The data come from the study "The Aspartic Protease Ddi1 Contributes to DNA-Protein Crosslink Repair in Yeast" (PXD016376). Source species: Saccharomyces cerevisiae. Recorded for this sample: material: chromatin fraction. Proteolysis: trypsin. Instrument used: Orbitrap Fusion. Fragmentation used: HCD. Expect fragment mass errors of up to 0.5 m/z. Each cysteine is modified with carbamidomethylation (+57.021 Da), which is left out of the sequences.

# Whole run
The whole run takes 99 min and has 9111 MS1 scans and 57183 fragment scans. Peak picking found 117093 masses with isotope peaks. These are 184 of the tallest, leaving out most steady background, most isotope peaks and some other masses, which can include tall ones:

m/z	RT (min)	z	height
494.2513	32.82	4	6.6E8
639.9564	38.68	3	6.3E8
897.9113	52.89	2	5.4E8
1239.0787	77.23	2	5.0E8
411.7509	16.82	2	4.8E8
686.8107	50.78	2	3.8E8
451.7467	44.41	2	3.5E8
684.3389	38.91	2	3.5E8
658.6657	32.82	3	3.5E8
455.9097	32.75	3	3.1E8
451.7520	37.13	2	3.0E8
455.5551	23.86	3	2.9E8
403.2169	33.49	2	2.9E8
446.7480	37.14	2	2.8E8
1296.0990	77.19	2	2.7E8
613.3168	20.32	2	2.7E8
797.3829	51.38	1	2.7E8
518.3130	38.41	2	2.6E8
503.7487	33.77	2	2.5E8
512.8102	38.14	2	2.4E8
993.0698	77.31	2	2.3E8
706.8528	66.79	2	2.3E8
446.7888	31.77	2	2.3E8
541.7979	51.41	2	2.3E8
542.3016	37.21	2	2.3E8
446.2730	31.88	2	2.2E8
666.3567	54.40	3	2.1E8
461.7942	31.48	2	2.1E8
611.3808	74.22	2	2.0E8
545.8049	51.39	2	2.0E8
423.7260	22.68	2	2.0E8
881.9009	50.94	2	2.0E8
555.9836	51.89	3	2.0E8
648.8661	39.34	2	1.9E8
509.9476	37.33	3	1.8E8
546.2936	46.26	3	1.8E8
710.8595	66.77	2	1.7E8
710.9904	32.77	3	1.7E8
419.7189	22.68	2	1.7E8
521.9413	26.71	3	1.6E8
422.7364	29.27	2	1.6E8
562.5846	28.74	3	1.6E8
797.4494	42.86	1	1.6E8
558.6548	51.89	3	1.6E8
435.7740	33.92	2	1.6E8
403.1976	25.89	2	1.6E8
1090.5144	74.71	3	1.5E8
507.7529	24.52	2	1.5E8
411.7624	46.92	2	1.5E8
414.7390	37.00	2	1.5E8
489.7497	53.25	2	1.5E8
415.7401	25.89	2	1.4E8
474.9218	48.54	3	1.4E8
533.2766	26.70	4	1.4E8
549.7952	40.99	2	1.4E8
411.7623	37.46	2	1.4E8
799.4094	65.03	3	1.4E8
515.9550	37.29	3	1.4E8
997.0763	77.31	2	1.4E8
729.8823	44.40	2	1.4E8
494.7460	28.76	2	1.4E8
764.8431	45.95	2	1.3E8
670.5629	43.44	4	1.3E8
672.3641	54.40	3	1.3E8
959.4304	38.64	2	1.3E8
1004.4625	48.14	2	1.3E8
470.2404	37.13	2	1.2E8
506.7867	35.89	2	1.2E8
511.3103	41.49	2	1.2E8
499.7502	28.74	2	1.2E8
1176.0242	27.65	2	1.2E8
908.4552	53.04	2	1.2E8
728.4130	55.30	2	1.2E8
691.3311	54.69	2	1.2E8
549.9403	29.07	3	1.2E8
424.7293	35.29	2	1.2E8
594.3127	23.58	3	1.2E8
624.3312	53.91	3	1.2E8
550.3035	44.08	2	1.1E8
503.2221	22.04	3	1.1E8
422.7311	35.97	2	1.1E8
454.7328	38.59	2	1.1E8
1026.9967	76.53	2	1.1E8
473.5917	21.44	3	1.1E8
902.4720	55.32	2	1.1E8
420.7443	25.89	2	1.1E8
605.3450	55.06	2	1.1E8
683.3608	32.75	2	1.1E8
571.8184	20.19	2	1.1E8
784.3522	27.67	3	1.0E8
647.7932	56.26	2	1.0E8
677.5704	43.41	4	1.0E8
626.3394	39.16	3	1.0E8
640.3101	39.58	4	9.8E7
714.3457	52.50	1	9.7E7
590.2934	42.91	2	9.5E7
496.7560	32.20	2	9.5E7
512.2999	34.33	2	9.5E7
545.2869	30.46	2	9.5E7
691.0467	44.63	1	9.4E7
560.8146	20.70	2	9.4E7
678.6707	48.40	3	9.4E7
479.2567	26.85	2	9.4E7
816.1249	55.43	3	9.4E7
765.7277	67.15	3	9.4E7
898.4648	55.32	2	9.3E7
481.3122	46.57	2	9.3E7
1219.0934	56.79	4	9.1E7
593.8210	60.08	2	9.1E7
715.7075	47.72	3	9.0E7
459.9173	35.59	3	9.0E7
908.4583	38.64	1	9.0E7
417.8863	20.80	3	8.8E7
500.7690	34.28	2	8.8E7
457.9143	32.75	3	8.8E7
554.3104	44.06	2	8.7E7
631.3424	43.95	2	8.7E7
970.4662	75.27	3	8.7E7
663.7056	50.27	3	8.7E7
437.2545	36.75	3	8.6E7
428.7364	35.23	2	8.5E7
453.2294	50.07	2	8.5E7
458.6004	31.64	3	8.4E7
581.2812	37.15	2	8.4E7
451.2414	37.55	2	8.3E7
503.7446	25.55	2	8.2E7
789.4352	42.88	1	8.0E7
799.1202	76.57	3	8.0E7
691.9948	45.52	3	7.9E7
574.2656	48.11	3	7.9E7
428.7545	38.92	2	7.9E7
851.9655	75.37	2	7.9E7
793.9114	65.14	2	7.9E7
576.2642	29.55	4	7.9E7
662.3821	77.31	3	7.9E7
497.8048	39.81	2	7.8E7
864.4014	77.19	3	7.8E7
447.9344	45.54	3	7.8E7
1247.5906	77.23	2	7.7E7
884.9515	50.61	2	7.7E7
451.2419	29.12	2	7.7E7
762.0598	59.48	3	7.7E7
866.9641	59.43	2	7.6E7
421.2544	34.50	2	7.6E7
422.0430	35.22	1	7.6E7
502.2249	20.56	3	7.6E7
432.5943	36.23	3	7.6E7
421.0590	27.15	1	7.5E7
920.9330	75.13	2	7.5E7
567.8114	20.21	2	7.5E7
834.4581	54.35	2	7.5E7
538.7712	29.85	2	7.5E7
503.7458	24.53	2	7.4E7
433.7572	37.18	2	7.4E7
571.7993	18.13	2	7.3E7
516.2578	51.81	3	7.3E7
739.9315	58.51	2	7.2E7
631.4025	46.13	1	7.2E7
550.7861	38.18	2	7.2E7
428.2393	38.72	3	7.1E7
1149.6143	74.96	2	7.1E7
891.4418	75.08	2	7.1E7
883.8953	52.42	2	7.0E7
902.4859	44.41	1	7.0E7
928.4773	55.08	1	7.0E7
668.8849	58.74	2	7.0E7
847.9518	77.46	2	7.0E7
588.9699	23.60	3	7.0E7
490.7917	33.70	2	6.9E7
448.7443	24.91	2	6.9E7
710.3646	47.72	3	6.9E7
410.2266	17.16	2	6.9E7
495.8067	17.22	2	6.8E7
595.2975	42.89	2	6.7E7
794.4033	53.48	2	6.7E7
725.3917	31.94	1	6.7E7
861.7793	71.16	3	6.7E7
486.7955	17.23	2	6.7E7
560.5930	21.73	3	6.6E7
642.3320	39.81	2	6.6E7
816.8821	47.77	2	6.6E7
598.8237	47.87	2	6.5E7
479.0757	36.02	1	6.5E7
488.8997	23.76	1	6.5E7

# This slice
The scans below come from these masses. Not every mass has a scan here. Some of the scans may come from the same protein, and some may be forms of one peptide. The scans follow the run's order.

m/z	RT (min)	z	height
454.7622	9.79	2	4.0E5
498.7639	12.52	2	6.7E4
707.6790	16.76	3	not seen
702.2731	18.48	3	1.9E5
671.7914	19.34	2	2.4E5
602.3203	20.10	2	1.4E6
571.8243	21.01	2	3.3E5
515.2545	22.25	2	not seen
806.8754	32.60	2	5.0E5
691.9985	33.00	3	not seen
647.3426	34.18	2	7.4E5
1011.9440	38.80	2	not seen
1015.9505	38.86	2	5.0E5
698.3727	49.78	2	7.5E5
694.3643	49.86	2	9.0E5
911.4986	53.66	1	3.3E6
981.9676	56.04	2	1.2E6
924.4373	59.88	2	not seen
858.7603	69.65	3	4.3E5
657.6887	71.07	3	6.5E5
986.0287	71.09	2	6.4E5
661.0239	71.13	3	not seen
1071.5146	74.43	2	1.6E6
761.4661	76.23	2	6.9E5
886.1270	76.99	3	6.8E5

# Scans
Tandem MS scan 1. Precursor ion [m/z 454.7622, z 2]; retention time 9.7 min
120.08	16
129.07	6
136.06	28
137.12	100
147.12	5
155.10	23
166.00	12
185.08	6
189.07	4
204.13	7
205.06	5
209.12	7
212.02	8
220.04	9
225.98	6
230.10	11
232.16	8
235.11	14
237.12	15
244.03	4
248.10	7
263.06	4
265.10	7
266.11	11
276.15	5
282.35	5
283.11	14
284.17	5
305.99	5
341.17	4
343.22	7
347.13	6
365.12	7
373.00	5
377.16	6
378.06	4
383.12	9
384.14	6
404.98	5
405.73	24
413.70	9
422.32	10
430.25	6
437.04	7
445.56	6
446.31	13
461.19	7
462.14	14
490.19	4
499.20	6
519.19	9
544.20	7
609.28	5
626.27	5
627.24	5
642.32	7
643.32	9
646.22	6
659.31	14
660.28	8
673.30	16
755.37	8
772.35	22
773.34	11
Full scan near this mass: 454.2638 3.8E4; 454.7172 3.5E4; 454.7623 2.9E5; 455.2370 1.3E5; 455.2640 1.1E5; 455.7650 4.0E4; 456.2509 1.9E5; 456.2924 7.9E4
Peak annotations: [(120.08, "immonium F"), (137.12, "y1-H2O+"), (155.10, "y1+"), (232.16, "b2-H2O+"), (265.10, "y2-H2O+"), (266.11, "y2-NH3+"), (283.11, "y2+"), (347.13, "b3-H2O+"), (365.12, "b3+"), (430.25, "y3+"), (461.19, "b4-H2O+"), (462.14, "b4-NH3+"), (544.20, "y4+"), (609.28, "b5-NH3+"), (626.27, "b5+"), (642.32, "y5-NH3+"), (659.31, "y5+"), (660.28, "y5+ 13C"), (755.37, "y6-NH3+"), (772.35, "y6+"), (773.34, "y6+ 13C")]
Plausible peptides:
1. K[Label:13C(6)15N(2)]LDNFQK[Label:13C(6)15N(2)], 99%

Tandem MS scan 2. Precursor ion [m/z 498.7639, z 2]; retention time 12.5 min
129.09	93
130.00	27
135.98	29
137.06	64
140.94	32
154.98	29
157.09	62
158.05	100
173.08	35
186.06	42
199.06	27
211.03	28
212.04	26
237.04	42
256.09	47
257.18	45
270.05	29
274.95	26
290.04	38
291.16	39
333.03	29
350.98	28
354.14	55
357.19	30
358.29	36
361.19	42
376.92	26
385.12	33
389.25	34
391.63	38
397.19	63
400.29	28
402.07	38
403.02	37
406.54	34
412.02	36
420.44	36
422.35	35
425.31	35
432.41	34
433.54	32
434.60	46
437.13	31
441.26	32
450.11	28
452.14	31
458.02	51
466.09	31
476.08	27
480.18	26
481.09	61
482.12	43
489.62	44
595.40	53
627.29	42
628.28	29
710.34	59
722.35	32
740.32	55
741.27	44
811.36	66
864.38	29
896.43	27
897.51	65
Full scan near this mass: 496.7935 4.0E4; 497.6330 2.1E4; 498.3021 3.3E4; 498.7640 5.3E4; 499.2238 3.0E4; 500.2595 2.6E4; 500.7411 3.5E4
Peak annotations: [(137.06, "y1-H2O+"), (154.98, "y1+"), (158.05, "a2+"), (186.06, "b2+"), (270.05, "b3-NH3+"), (354.14, "y3+"), (402.07, "b4+"), (489.62, "parent-H2O++"), (595.40, "y5+"), (710.34, "y6+"), (811.36, "y7+"), (864.38, "y8-H2O+")]
Plausible peptides:
1. NATDLQQAK[Label:13C(6)15N(2)], 99%

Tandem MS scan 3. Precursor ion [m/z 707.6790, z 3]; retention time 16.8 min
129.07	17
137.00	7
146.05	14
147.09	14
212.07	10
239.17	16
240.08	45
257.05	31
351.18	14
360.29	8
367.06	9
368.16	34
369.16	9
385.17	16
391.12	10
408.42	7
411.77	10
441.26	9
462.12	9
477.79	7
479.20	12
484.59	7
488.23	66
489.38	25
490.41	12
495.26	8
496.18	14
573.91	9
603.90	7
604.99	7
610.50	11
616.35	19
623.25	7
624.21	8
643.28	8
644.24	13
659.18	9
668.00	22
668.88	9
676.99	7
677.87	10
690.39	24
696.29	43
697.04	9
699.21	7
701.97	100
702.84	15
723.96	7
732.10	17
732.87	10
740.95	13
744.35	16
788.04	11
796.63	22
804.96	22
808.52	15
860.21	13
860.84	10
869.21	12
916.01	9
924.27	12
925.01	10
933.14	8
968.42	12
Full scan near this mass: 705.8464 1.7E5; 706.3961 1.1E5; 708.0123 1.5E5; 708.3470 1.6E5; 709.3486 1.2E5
Peak annotations: [(129.07, "y1-H2O+ or b2++"), (147.09, "y1+"), (240.08, "b2-NH3+"), (257.05, "b2+"), (368.16, "b3-NH3+"), (369.16, "b3-NH3+ 13C"), (385.17, "b3+"), (391.12, "y3+"), (441.26, "y7++"), (484.59, "y8++"), (488.23, "y4+"), (489.38, "y4+ 13C"), (496.18, "b4-NH3+"), (603.90, "y10-H2O++"), (616.35, "y5+"), (623.25, "b5-H2O+"), (624.21, "b5-NH3+"), (676.99, "y11++"), (701.97, "parent-H2O+++"), (740.95, "y12++"), (744.35, "y6+"), (804.96, "y13++"), (808.52, "b13-H2O++"), (869.21, "y14++"), (933.14, "y15++"), (968.42, "y8+")]
Plausible peptides:
1. QQQQQQQQQSHQQPPFK, 99%

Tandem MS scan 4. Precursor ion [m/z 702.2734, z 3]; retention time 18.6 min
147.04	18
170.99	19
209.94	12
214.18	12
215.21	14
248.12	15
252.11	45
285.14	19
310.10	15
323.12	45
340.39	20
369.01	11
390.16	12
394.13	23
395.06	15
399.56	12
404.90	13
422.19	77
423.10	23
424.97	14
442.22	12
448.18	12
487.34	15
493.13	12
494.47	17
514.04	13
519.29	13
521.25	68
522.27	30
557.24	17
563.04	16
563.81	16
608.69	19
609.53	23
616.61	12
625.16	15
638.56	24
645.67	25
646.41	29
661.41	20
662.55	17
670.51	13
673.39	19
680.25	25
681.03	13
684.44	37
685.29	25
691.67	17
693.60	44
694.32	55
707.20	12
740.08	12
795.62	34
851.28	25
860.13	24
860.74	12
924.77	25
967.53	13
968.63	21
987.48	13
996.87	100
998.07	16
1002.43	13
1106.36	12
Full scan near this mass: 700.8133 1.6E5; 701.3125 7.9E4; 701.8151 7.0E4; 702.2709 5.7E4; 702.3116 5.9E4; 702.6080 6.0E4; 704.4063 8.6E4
Peak annotations: [(147.04, "y1+"), (170.99, "b2+"), (248.12, "y2+"), (494.47, "y9++"), (608.69, "y12++"), (673.39, "y13++"), (795.62, "y15++"), (860.13, "y16++"), (924.77, "y17++"), (987.48, "y9+")]
Plausible peptides:
1. LGSEEDEEGDGHDGDEGETK, 99%

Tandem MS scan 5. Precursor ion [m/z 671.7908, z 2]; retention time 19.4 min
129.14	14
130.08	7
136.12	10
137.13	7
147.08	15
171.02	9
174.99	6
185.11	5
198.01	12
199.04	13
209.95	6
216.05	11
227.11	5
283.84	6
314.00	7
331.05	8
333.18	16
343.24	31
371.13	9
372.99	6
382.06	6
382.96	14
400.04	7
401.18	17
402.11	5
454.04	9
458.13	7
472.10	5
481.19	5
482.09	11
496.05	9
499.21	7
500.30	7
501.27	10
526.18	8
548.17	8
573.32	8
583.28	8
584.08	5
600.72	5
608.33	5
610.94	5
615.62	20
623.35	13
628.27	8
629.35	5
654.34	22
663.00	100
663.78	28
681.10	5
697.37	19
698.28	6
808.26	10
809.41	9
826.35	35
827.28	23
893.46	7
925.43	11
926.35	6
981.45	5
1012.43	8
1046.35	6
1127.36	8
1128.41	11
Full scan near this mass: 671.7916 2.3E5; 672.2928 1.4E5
Peak annotations: [(129.14, "y1-H2O+"), (136.12, "immonium Y"), (147.08, "y1+"), (198.01, "b2-H2O+"), (199.04, "b2-NH3+"), (216.05, "b2+"), (314.00, "b3-NH3+"), (331.05, "b3+"), (333.18, "y3+"), (401.18, "b4-NH3+"), (402.11, "b4-NH3+ 13C"), (499.21, "b5-H2O+"), (583.28, "y5+"), (628.27, "b6-H2O+"), (663.00, "parent-H2O++"), (697.37, "y6+"), (698.28, "y6+ 13C"), (808.26, "y7-H2O+"), (826.35, "y7+"), (827.28, "y7+ 13C"), (925.43, "y8+"), (926.35, "y8+ 13C"), (1012.43, "y9+")]
Plausible peptides:
1. QSDSVENSYGEK, 99%

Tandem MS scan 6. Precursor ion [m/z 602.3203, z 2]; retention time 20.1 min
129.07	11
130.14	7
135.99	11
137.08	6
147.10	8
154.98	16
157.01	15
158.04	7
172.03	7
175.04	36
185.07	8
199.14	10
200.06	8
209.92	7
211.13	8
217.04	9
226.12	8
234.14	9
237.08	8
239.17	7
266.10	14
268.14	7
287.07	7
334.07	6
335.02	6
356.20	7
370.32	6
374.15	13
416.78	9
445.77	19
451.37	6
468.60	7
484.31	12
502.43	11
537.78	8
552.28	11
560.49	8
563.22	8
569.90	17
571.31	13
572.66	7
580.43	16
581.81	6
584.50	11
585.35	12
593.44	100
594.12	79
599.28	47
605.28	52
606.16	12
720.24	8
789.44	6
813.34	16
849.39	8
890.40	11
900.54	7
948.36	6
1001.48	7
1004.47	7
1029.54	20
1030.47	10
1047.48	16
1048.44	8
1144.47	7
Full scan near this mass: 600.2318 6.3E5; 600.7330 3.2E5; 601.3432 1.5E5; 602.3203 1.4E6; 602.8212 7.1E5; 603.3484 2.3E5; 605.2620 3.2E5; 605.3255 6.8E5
Peak annotations: [(129.07, "a1+"), (157.01, "y1-H2O+"), (175.04, "y1+"), (239.17, "b2-NH3+"), (287.07, "y2-NH3+"), (374.15, "y3-NH3+"), (484.31, "b4+"), (571.31, "a5+"), (593.44, "parent-H2O++"), (594.12, "parent-NH3++"), (599.28, "b5+"), (605.28, "y5+"), (606.16, "y5+ 13C"), (720.24, "y6+"), (813.34, "b7+"), (849.39, "y7+"), (900.54, "b8+"), (948.36, "y8+"), (1001.48, "a9+"), (1029.54, "b9+"), (1047.48, "y9+"), (1048.44, "y9+ 13C")]
Plausible peptides:
1. RVVEDTISER, 99%

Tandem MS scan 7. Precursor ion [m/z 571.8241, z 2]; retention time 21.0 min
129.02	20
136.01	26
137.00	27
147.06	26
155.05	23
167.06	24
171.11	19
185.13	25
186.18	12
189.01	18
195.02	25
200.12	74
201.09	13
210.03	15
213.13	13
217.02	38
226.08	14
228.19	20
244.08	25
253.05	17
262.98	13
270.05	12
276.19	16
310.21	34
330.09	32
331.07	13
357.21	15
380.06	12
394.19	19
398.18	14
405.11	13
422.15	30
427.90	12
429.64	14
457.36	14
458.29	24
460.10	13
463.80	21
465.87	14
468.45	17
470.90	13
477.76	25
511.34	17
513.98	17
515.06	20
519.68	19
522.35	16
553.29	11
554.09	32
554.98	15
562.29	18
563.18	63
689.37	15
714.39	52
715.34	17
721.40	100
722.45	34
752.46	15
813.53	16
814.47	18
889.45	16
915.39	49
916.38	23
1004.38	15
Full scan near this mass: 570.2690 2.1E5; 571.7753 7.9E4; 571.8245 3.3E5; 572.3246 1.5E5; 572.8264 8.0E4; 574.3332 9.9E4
Peak annotations: [(129.02, "y1-H2O+"), (147.06, "y1+"), (189.01, "a2+"), (217.02, "b2+"), (226.08, "y2-H2O+"), (244.08, "y2+"), (330.09, "b3+"), (463.80, "y9++"), (563.18, "parent-H2O++"), (714.39, "y7+"), (715.34, "y7+ 13C"), (813.53, "y8+")]
Plausible peptides:
1. SELVGGVEKPK, 98%

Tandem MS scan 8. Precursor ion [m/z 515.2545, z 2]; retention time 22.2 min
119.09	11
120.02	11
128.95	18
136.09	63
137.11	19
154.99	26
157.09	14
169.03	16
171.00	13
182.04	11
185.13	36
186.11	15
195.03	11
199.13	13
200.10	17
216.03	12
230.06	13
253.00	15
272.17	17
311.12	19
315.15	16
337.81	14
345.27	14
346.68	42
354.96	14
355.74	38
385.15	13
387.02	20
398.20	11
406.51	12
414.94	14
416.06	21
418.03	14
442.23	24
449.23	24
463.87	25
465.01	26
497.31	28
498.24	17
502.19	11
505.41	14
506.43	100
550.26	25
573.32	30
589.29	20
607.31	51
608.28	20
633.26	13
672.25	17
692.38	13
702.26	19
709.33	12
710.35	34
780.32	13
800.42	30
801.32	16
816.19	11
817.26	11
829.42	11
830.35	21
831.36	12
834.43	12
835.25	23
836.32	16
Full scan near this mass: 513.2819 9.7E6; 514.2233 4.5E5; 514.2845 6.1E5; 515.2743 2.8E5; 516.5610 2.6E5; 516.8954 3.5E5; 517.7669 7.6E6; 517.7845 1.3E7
Peak annotations: [(182.04, "b2-H2O+"), (185.13, "y1+"), (200.10, "b2+"), (272.17, "y2+"), (311.12, "b3-NH3+"), (385.15, "y3+"), (442.23, "y4+"), (506.43, "parent-H2O++"), (573.32, "y5+"), (702.26, "y6+"), (830.35, "y7+"), (831.36, "y7+ 13C")]
Plausible peptides:
1. QAQEMGLSR[Label:13C(6)15N(4)], 99%

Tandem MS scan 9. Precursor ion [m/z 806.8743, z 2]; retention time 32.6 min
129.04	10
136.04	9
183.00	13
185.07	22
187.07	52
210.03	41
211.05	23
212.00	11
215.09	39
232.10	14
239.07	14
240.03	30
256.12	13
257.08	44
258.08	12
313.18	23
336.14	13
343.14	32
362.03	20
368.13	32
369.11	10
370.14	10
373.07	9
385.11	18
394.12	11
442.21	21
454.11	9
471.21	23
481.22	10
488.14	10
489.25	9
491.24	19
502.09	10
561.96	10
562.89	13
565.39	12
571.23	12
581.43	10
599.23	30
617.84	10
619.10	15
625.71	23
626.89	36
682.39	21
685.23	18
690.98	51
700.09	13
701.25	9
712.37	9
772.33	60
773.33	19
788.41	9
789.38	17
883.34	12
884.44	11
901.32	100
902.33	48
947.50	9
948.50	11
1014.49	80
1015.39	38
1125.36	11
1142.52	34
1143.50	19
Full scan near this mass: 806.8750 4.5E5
Peak annotations: [(185.07, "y1+"), (187.07, "a2+"), (215.09, "b2+"), (313.18, "y2+"), (343.14, "b3+"), (442.21, "y3+"), (454.11, "b4-NH3+"), (471.21, "b4+"), (571.23, "y4+"), (599.23, "b5+"), (685.23, "y5+"), (700.09, "y11++"), (712.37, "b6+"), (772.33, "y6+"), (773.33, "y6+ 13C"), (883.34, "y7-H2O+"), (901.32, "y7+"), (902.33, "y7+ 13C"), (1014.49, "y8+"), (1015.39, "y8+ 13C"), (1142.52, "y9+"), (1143.50, "y9+ 13C")]
Plausible peptides:
1. DVQQQIESNEEQR[Label:13C(6)15N(4)], 99%

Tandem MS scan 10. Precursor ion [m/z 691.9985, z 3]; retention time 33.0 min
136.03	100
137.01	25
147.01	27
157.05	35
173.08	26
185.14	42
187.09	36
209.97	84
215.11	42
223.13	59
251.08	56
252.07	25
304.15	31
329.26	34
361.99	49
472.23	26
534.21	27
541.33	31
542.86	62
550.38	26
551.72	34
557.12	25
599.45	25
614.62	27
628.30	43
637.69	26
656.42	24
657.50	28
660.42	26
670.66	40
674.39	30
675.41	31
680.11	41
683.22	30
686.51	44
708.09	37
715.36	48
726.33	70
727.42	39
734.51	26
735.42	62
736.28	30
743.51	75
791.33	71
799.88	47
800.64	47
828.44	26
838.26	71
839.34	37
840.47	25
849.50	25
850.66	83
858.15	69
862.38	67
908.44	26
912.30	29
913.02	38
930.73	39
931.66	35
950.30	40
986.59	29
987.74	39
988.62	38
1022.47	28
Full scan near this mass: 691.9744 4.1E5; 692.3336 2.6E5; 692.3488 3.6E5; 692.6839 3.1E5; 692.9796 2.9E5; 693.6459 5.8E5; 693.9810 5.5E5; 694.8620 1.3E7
Peak annotations: [(136.03, "immonium Y"), (147.01, "y1+"), (223.13, "a2+"), (251.08, "b2+"), (472.23, "y4+"), (614.62, "b11-H2O++"), (628.30, "y5+"), (680.11, "b12++"), (715.36, "y6+"), (828.44, "y7+"), (838.26, "b7+"), (839.34, "b7+ 13C"), (850.66, "b15++"), (912.30, "y16++"), (986.59, "y9+")]
Plausible peptides:
1. HLNDEDNYSSAISRPLDK, 99%

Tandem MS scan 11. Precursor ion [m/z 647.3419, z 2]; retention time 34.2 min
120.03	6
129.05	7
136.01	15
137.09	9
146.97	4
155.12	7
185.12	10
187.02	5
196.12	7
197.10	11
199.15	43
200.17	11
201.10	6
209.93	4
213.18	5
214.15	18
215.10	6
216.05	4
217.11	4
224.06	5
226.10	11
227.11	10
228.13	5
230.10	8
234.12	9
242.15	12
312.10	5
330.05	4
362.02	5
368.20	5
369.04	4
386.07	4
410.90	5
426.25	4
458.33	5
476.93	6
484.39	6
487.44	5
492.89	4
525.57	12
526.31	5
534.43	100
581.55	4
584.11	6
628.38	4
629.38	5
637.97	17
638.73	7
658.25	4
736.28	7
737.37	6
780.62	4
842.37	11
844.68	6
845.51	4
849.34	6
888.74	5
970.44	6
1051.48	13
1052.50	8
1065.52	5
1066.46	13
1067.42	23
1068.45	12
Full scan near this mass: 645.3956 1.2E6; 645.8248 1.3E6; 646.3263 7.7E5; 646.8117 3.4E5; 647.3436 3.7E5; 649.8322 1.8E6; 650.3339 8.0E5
Peak annotations: [(155.12, "y1+"), (199.15, "a2+"), (224.06, "y2-H2O+"), (227.11, "b2+"), (242.15, "y2+"), (484.39, "y4+"), (534.43, "y9++"), (842.37, "y7+"), (970.44, "y8+"), (1052.50, "b9+"), (1067.42, "y9+"), (1068.45, "y9+ 13C")]
Plausible peptides:
1. LIPQENDLESK[Label:13C(6)15N(2)], 99%

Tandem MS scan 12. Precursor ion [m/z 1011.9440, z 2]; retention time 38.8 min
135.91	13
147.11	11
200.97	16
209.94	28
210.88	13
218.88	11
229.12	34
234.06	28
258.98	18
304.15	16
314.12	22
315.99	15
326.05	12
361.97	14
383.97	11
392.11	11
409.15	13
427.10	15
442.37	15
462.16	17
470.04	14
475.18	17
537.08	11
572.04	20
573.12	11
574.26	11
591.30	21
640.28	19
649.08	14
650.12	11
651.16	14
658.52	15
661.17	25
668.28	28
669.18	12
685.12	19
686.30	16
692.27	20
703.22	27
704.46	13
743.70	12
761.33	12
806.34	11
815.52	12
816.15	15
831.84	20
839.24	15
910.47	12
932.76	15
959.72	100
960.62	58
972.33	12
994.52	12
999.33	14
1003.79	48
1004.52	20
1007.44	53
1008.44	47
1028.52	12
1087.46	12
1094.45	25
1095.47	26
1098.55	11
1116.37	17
Peak annotations: [(147.11, "y1+"), (200.97, "a2+"), (229.12, "b2+"), (234.06, "y2+"), (315.99, "b3+"), (427.10, "b4-H2O+"), (462.16, "y4+"), (591.30, "y5+"), (692.27, "y6+"), (703.22, "b7+"), (761.33, "y7-H2O+"), (910.47, "y8+"), (999.33, "b10-NH3+"), (1003.79, "parent-NH3++"), (1007.44, "y9+"), (1094.45, "y10+"), (1095.47, "b11-H2O+")]
Plausible peptides:
1. LDSESGNPESPMSTEDISK, 99%

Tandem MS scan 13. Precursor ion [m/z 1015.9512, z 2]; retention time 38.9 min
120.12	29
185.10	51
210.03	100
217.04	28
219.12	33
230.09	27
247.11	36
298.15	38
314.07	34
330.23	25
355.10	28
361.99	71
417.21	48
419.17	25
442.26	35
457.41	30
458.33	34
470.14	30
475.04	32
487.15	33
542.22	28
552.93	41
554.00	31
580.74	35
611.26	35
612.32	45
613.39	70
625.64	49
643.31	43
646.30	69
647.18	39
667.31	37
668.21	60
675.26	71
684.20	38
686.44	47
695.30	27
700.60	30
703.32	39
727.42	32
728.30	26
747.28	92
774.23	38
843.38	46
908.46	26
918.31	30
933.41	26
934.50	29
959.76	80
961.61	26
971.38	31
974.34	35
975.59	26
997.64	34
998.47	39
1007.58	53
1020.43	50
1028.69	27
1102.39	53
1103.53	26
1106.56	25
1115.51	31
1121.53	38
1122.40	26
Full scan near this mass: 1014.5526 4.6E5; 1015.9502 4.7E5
Compared with scan 12, the neutral mass is about 8.01 Da heavier. Recurring here: that scan's b7+. Moved by the same mass: scan 12's y4+ to 470.14, y6+ to 700.60, y8+ to 918.31, y10+ to 1102.39.
Peak annotations: [(298.15, "b3-H2O+"), (355.10, "y3+"), (470.14, "y4+"), (700.60, "y6+"), (703.32, "b7+"), (918.31, "y8+"), (1102.39, "y10+"), (1103.53, "y10+ 13C")]
Plausible peptides:
1. LDSESGNPESPMSTEDISK[Label:13C(6)15N(2)], 80%

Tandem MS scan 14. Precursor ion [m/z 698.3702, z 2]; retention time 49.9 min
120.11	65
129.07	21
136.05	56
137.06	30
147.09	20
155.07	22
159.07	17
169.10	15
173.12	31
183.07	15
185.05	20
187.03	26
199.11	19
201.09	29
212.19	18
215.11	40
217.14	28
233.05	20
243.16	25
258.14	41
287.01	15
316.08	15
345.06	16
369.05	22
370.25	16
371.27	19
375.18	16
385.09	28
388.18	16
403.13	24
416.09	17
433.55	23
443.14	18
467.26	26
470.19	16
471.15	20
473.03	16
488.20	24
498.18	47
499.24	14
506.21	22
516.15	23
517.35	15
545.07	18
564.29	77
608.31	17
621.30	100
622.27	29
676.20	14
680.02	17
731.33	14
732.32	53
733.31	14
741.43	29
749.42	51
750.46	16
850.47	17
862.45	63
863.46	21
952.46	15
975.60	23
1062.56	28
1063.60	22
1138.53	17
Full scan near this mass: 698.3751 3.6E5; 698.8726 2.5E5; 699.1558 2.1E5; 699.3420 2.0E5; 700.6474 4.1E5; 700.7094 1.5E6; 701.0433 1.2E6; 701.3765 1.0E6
Peak annotations: [(120.11, "immonium F"), (155.07, "y1+"), (159.07, "a2+"), (169.10, "b2-H2O+"), (187.03, "b2+"), (212.19, "y2+"), (316.08, "b3-H2O+"), (375.18, "y8++"), (403.13, "b4-H2O+"), (467.26, "y5+"), (506.21, "a5+"), (516.15, "b5-H2O+"), (564.29, "y6+"), (621.30, "y7+"), (622.27, "y7+ 13C"), (731.33, "y8-H2O+"), (732.32, "y8-NH3+"), (733.31, "y8-NH3+ 13C"), (749.42, "y8+"), (750.46, "y8+ 13C"), (862.45, "y9+"), (863.46, "y9+ 13C"), (975.60, "y10+"), (1062.56, "y11+"), (1063.60, "y11+ 13C")]
Plausible peptides:
1. EGFSLIQGPPGTGK[Label:13C(6)15N(2)], 99%

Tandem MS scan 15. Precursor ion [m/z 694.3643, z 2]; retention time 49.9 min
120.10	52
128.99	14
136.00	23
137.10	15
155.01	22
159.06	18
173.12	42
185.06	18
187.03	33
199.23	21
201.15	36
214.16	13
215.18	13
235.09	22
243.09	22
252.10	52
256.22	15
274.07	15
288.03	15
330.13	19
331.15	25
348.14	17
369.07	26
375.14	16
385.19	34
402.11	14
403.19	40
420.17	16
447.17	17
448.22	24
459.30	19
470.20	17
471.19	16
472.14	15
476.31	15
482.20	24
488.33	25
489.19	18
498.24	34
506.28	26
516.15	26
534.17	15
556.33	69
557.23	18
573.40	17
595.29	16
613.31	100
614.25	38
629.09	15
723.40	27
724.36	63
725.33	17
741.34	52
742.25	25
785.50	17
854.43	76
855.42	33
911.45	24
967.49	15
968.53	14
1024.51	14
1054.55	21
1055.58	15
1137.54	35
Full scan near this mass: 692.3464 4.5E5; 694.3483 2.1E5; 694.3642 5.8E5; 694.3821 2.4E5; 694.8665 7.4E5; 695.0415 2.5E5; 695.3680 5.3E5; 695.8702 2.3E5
Relative to scan 14, the neutral mass is about 8.01 Da lighter. Recurring here: that scan's b2+. Moved by the same mass: that scan's y5+ to 459.30, y6+ to 556.33, y7+ to 613.31, y8+ to 741.34, y9+ to 854.43.
Peak annotations: [(120.10, "immonium F"), (128.99, "y1-H2O+"), (159.06, "a2+"), (187.03, "b2+"), (403.19, "b4-H2O+"), (459.30, "y5+"), (506.28, "a5+"), (516.15, "b5-H2O+"), (534.17, "b5+"), (556.33, "y6+"), (557.23, "y6+ 13C"), (595.29, "y7-H2O+"), (613.31, "y7+"), (614.25, "y7+ 13C"), (724.36, "y8-NH3+"), (725.33, "y8-NH3+ 13C"), (741.34, "y8+"), (742.25, "y8+ 13C"), (854.43, "y9+"), (855.42, "y9+ 13C"), (911.45, "b9-H2O+"), (967.49, "y10+"), (1054.55, "y11+"), (1055.58, "y11+ 13C")]
Plausible peptides:
1. EGFSLIQGPPGTGK, 99%

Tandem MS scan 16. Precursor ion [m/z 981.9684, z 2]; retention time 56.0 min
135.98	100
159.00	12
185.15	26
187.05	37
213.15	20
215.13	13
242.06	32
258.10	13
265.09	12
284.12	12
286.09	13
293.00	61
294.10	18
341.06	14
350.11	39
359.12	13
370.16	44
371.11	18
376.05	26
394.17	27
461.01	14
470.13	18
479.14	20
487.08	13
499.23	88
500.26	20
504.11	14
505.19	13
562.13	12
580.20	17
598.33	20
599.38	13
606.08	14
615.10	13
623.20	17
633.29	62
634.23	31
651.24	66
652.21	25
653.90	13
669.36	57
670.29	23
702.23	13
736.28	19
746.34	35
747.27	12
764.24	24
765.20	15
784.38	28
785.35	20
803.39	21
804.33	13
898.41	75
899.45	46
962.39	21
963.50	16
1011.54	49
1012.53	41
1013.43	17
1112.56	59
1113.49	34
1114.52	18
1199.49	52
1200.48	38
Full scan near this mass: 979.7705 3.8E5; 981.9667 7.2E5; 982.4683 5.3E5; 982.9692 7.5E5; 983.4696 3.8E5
Peak annotations: [(135.98, "immonium Y"), (159.00, "a2+"), (185.15, "y1+"), (187.05, "b2+"), (242.06, "y2+"), (350.11, "b3+"), (370.16, "y3+"), (479.14, "b4+"), (499.23, "y4+"), (500.26, "y4+ 13C"), (562.13, "b5-H2O+"), (580.20, "b5+"), (598.33, "y5+"), (623.20, "a6+"), (633.29, "b6-H2O+"), (634.23, "b6-H2O+ 13C"), (651.24, "b6+"), (652.21, "b6+ 13C"), (669.36, "y6+"), (670.29, "y6+ 13C"), (736.28, "a7+"), (746.34, "b7-H2O+"), (747.27, "b7-H2O+ 13C"), (764.24, "b7+"), (765.20, "b7+ 13C"), (784.38, "y7+"), (898.41, "y8+"), (899.45, "y8+ 13C"), (1011.54, "y9+"), (1112.56, "y10+"), (1113.49, "y10+ 13C"), (1199.49, "y11+"), (1200.48, "y11+ 13C")]
Plausible peptides:
1. GEYETAISTLNDAVEQGR[Label:13C(6)15N(4)], 99%

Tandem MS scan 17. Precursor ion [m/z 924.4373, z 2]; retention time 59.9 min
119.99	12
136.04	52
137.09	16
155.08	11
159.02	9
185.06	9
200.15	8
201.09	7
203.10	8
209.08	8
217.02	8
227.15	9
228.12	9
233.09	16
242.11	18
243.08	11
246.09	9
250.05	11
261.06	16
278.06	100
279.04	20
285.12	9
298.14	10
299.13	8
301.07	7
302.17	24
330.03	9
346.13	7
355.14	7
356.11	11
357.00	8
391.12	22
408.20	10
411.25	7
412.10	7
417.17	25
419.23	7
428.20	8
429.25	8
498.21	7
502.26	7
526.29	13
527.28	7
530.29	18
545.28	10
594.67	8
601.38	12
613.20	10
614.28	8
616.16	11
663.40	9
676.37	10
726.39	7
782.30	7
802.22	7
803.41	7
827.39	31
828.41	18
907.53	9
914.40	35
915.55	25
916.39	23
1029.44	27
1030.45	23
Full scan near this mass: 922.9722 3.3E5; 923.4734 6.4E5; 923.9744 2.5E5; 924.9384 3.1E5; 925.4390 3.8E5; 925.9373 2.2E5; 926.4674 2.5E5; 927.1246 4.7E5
Peak annotations: [(119.99, "immonium F"), (155.08, "y1+"), (159.02, "immonium W"), (250.05, "a2+"), (261.06, "b2-NH3+"), (278.06, "b2+"), (285.12, "y2-NH3+"), (302.17, "y2+"), (391.12, "b3+"), (417.17, "y3+"), (502.26, "b4-NH3+"), (530.29, "y4+"), (601.38, "y5+"), (616.16, "b5-NH3+"), (802.22, "b6-NH3+"), (827.39, "y7+"), (828.41, "y7+ 13C"), (914.40, "y8+"), (1029.44, "y9+")]
Plausible peptides:
1. YNIQNWDSPEALDFK[Label:13C(6)15N(2)], 99%

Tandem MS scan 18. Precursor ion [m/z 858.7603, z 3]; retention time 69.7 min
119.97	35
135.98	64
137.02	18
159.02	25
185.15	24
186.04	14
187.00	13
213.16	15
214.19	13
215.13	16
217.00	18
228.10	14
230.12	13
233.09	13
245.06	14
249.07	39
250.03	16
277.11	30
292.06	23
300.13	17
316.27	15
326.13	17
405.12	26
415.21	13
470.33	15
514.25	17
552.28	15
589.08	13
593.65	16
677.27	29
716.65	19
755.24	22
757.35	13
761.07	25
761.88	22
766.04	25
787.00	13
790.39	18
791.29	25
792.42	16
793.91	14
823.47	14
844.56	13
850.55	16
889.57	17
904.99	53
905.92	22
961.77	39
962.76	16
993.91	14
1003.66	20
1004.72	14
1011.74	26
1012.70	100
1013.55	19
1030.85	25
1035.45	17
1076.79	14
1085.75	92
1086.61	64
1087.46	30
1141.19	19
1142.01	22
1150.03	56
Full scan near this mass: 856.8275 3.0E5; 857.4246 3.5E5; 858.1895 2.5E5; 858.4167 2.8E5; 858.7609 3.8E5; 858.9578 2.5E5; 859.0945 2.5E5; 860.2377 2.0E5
Peak annotations: [(119.97, "immonium F"), (135.98, "immonium Y"), (249.07, "a2+"), (277.11, "b2+"), (405.12, "b3+"), (552.28, "b4+"), (677.27, "y5+"), (766.04, "y12++"), (790.39, "y6+"), (823.47, "y13++"), (889.57, "y7+"), (904.99, "y14++"), (961.77, "y15++"), (1085.75, "y17++"), (1150.03, "y18++")]
Plausible peptides:
1. IYQFTLYDRELNEVINQMER, 90%

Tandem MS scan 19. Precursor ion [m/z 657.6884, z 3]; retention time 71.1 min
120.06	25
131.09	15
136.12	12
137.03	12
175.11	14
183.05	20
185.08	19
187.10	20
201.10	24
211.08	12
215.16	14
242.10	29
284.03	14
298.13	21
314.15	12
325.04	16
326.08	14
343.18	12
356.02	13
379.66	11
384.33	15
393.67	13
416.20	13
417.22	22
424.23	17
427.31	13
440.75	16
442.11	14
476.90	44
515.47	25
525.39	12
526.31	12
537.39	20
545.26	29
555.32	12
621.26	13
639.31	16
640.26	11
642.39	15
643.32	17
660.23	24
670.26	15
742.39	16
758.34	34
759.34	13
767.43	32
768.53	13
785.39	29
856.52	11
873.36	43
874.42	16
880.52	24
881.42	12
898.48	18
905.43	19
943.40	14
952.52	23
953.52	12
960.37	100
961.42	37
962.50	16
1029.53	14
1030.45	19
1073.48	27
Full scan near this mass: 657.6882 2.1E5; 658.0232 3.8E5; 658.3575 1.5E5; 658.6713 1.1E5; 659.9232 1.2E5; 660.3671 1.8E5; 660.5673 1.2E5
Peak annotations: [(175.11, "y1+"), (242.10, "b2+"), (343.18, "b3+"), (379.66, "y6++"), (417.22, "y3+"), (424.23, "b4-H2O+"), (440.75, "b8-H2O++"), (537.39, "y9++ or b5-H2O+"), (545.26, "y4+"), (555.32, "b5+"), (758.34, "y6+"), (759.34, "y6+ 13C"), (767.43, "b7-H2O+"), (768.53, "b7-H2O+ 13C"), (785.39, "b7+"), (873.36, "y7+"), (874.42, "y7+ 13C"), (898.48, "b8+"), (943.40, "y8-NH3+"), (960.37, "y8+"), (961.42, "y8+ 13C"), (1073.48, "y9+")]
Plausible peptides:
1. LQTVLETLLSDVNQNQR, 99%

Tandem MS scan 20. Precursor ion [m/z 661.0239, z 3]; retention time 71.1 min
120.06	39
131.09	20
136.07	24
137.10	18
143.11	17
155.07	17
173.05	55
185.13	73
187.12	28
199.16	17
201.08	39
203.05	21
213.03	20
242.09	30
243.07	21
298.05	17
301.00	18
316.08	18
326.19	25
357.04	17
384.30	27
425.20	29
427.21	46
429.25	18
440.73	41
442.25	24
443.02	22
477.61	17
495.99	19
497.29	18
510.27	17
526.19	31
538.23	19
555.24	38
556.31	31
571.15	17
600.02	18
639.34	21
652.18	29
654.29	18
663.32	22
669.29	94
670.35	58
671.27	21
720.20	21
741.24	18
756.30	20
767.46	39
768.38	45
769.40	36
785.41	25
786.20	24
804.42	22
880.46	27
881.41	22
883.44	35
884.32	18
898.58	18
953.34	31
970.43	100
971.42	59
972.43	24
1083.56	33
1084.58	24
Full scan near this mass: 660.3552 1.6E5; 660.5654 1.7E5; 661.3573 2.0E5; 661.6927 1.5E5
Compared with scan 19, the neutral mass is about 10.01 Da heavier. Shared peaks include scan 19's b2+, b7+ and b8+. Moved by the same mass: scan 19's y1+ to 185.13, y3+ to 427.21, y4+ to 555.24, y6+ to 768.38, y7+ to 883.44.
Peak annotations: [(185.13, "y1+"), (242.09, "b2+"), (326.19, "b3-NH3+"), (425.20, "b4-NH3+"), (427.21, "y3+"), (440.73, "b8-H2O++"), (442.25, "b4+"), (497.29, "b9-H2O++"), (538.23, "y4-NH3+ or b5-NH3+"), (555.24, "y4+"), (669.29, "y5+"), (768.38, "y6+"), (785.41, "b7+"), (880.46, "b8-H2O+"), (883.44, "y7+"), (884.32, "y7+ 13C"), (898.58, "b8+"), (970.43, "y8+"), (971.42, "y8+ 13C"), (1083.56, "y9+"), (1084.58, "y9+ 13C")]
Plausible peptides:
1. LQTVLETLLSDVNQNQR[Label:13C(6)15N(4)], 99%

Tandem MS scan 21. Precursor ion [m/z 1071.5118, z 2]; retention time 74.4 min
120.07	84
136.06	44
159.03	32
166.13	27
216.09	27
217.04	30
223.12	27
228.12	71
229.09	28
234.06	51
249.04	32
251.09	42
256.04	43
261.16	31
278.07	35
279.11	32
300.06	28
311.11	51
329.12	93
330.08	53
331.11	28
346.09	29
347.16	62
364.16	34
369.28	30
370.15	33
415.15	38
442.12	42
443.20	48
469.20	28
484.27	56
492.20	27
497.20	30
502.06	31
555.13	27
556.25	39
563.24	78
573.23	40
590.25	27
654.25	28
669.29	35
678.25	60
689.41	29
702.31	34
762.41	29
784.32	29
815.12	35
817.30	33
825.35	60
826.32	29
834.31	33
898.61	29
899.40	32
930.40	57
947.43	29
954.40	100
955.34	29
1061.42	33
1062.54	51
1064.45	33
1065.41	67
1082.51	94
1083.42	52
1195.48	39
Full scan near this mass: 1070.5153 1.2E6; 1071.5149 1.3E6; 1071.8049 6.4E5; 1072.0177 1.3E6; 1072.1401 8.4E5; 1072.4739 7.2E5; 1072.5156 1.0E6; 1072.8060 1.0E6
Peak annotations: [(120.07, "immonium F"), (216.09, "y2-H2O+"), (217.04, "y2-NH3+"), (228.12, "b2+"), (234.06, "y2+"), (311.11, "b3-H2O+"), (329.12, "b3+"), (347.16, "y3+"), (563.24, "y5+"), (678.25, "y6+"), (817.30, "b7-NH3+"), (825.35, "y7+"), (826.32, "y7+ 13C"), (834.31, "b7+"), (898.61, "y15-H2O++"), (930.40, "b8-NH3+"), (947.43, "b8+"), (954.40, "y8+"), (955.34, "y8+ 13C"), (1062.54, "parent-H2O++"), (1082.51, "y9+"), (1083.42, "y9+ 13C"), (1195.48, "y10+")]
Plausible peptides:
1. LNTFENDLLQEFDSELSK, 99%

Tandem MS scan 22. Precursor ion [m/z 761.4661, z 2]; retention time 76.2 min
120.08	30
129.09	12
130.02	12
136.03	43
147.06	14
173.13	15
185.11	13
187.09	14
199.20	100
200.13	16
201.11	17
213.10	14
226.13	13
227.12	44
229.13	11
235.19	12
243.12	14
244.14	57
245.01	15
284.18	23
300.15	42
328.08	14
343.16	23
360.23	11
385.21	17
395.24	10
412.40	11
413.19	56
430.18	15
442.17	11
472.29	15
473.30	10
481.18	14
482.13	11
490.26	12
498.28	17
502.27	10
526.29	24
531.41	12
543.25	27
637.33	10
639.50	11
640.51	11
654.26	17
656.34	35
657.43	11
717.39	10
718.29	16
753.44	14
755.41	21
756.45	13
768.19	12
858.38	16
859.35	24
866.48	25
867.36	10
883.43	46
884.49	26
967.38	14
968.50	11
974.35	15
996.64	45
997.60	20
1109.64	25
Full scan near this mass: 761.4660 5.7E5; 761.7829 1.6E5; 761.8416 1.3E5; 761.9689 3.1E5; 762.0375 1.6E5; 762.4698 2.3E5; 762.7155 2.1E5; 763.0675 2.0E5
Peak annotations: [(129.09, "y1-H2O+"), (130.02, "y1-NH3+"), (147.06, "y1+"), (199.20, "a2+"), (226.13, "y2-H2O+"), (227.12, "b2+"), (244.14, "y2+"), (284.18, "b3+"), (343.16, "y3+"), (385.21, "a4+"), (395.24, "b4-H2O+"), (413.19, "b4+"), (442.17, "y8++"), (472.29, "y4+"), (498.28, "a5+"), (526.29, "b5+"), (543.25, "y5+"), (639.50, "b6+ or y12-H2O++"), (656.34, "y6+"), (657.43, "y6+ 13C"), (755.41, "y7+"), (756.45, "y7+ 13C"), (866.48, "b8+"), (867.36, "b8+ 13C"), (883.43, "y8+"), (884.49, "y8+ 13C"), (996.64, "y9+"), (997.60, "y9+ 13C"), (1109.64, "y10+")]
Plausible peptides:
1. LLGELLQVLAEVPK, 99%

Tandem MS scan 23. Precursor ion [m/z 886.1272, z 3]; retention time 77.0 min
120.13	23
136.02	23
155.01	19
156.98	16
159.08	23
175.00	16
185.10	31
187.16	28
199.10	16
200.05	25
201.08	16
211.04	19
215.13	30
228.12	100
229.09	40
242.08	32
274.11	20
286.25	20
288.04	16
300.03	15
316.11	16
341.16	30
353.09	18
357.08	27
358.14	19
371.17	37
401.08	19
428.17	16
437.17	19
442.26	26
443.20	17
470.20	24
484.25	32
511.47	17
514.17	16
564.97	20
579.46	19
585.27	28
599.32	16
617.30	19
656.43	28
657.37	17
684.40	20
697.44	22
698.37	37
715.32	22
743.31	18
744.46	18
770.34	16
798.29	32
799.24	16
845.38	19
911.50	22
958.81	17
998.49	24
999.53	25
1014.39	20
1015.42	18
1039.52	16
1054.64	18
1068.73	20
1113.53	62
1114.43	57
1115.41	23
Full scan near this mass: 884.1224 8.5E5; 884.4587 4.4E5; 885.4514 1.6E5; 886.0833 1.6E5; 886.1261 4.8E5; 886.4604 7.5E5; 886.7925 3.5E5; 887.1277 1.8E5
Peak annotations: [(155.01, "y1+"), (200.05, "a2+"), (211.04, "b2-NH3+"), (228.12, "b2+"), (242.08, "y2+"), (341.16, "b3+"), (371.17, "y3+"), (442.26, "b4+"), (484.25, "y4+"), (656.43, "b13-H2O++"), (684.40, "y6+"), (715.32, "b7+"), (798.29, "y7+"), (799.24, "y7+ 13C"), (911.50, "y8+"), (998.49, "y9+"), (1014.39, "b10+"), (1113.53, "y10+")]
Plausible peptides:
1. LNITSDALEGITTTIDSLNAELESK[Label:13C(6)15N(2)], 99%

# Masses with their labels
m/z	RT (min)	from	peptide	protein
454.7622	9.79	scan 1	K[Label:13C(6)15N(2)]LDNFQK[Label:13C(6)15N(2)]	SMC3
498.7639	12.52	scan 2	NATDLQQAK[Label:13C(6)15N(2)]	SMC3
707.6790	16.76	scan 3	QQQQQQQQQSHQQPPFK	AZF1
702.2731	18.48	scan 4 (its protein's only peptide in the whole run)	LGSEEDEEGDGHDGDEGETK	RFM1 (rests on one peptide)
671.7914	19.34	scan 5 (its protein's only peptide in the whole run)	QSDSVENSYGEK	BUD6 (rests on one peptide)
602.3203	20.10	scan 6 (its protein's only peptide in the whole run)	RVVEDTISER	RRP14 (rests on one peptide)
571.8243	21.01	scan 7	SELVGGVEKPK	AZF1
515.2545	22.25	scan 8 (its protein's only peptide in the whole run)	QAQEMGLSR[Label:13C(6)15N(4)]	NPL4 (rests on one peptide)
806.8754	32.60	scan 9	DVQQQIESNEEQR[Label:13C(6)15N(4)]	SMC3
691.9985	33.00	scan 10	HLNDEDNYSSAISRPLDK	AZF1
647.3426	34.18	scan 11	LIPQENDLESK[Label:13C(6)15N(2)]	SMC3
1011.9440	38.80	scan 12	LDSESGNPESPMSTEDISK	SEN1
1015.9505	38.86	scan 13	LDSESGNPESPMSTEDISK[Label:13C(6)15N(2)] (uncertain)	SEN1, if the peptide is right
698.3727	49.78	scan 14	EGFSLIQGPPGTGK[Label:13C(6)15N(2)]	SEN1
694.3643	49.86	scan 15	EGFSLIQGPPGTGK	SEN1
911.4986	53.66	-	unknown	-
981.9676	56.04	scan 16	GEYETAISTLNDAVEQGR[Label:13C(6)15N(4)]	STI1
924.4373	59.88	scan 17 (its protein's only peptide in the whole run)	YNIQNWDSPEALDFK[Label:13C(6)15N(2)]	NRK1 (rests on one peptide)
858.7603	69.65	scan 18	IYQFTLYDRELNEVINQMER	SMC3
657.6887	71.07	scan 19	LQTVLETLLSDVNQNQR	SMC3
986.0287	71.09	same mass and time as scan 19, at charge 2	LQTVLETLLSDVNQNQR	SMC3
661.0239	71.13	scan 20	LQTVLETLLSDVNQNQR[Label:13C(6)15N(4)]	SMC3
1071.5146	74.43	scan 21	LNTFENDLLQEFDSELSK	SMC3
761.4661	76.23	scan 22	LLGELLQVLAEVPK	SEN1
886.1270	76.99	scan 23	LNITSDALEGITTTIDSLNAELESK[Label:13C(6)15N(2)]	SMC3

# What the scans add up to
- Scans 1, 2, 9, 11, 18, 19, 20, 21 and 23: 8 peptides of Structural maintenance of chromosomes protein 3 (SMC3, P47037). These scans cover residues 229-248, 292-300, 319-331, 489-505, 782-799, 819-854 and 925-931 of its 1230 residues.
- Scans 3, 7 and 10: 3 peptides of Transcription factor AZF1 (AZF1, P41696). These scans cover residues 146-162, 427-444 and 572-582 of its 914 residues.
- Scans 12, 14, 15 and 22: 3 peptides of Helicase SEN1 (SEN1, Q00416). These scans cover residues 61-74, 1350-1363 and 1496-1514 of its 2231 residues. Scan 13 may belong here too.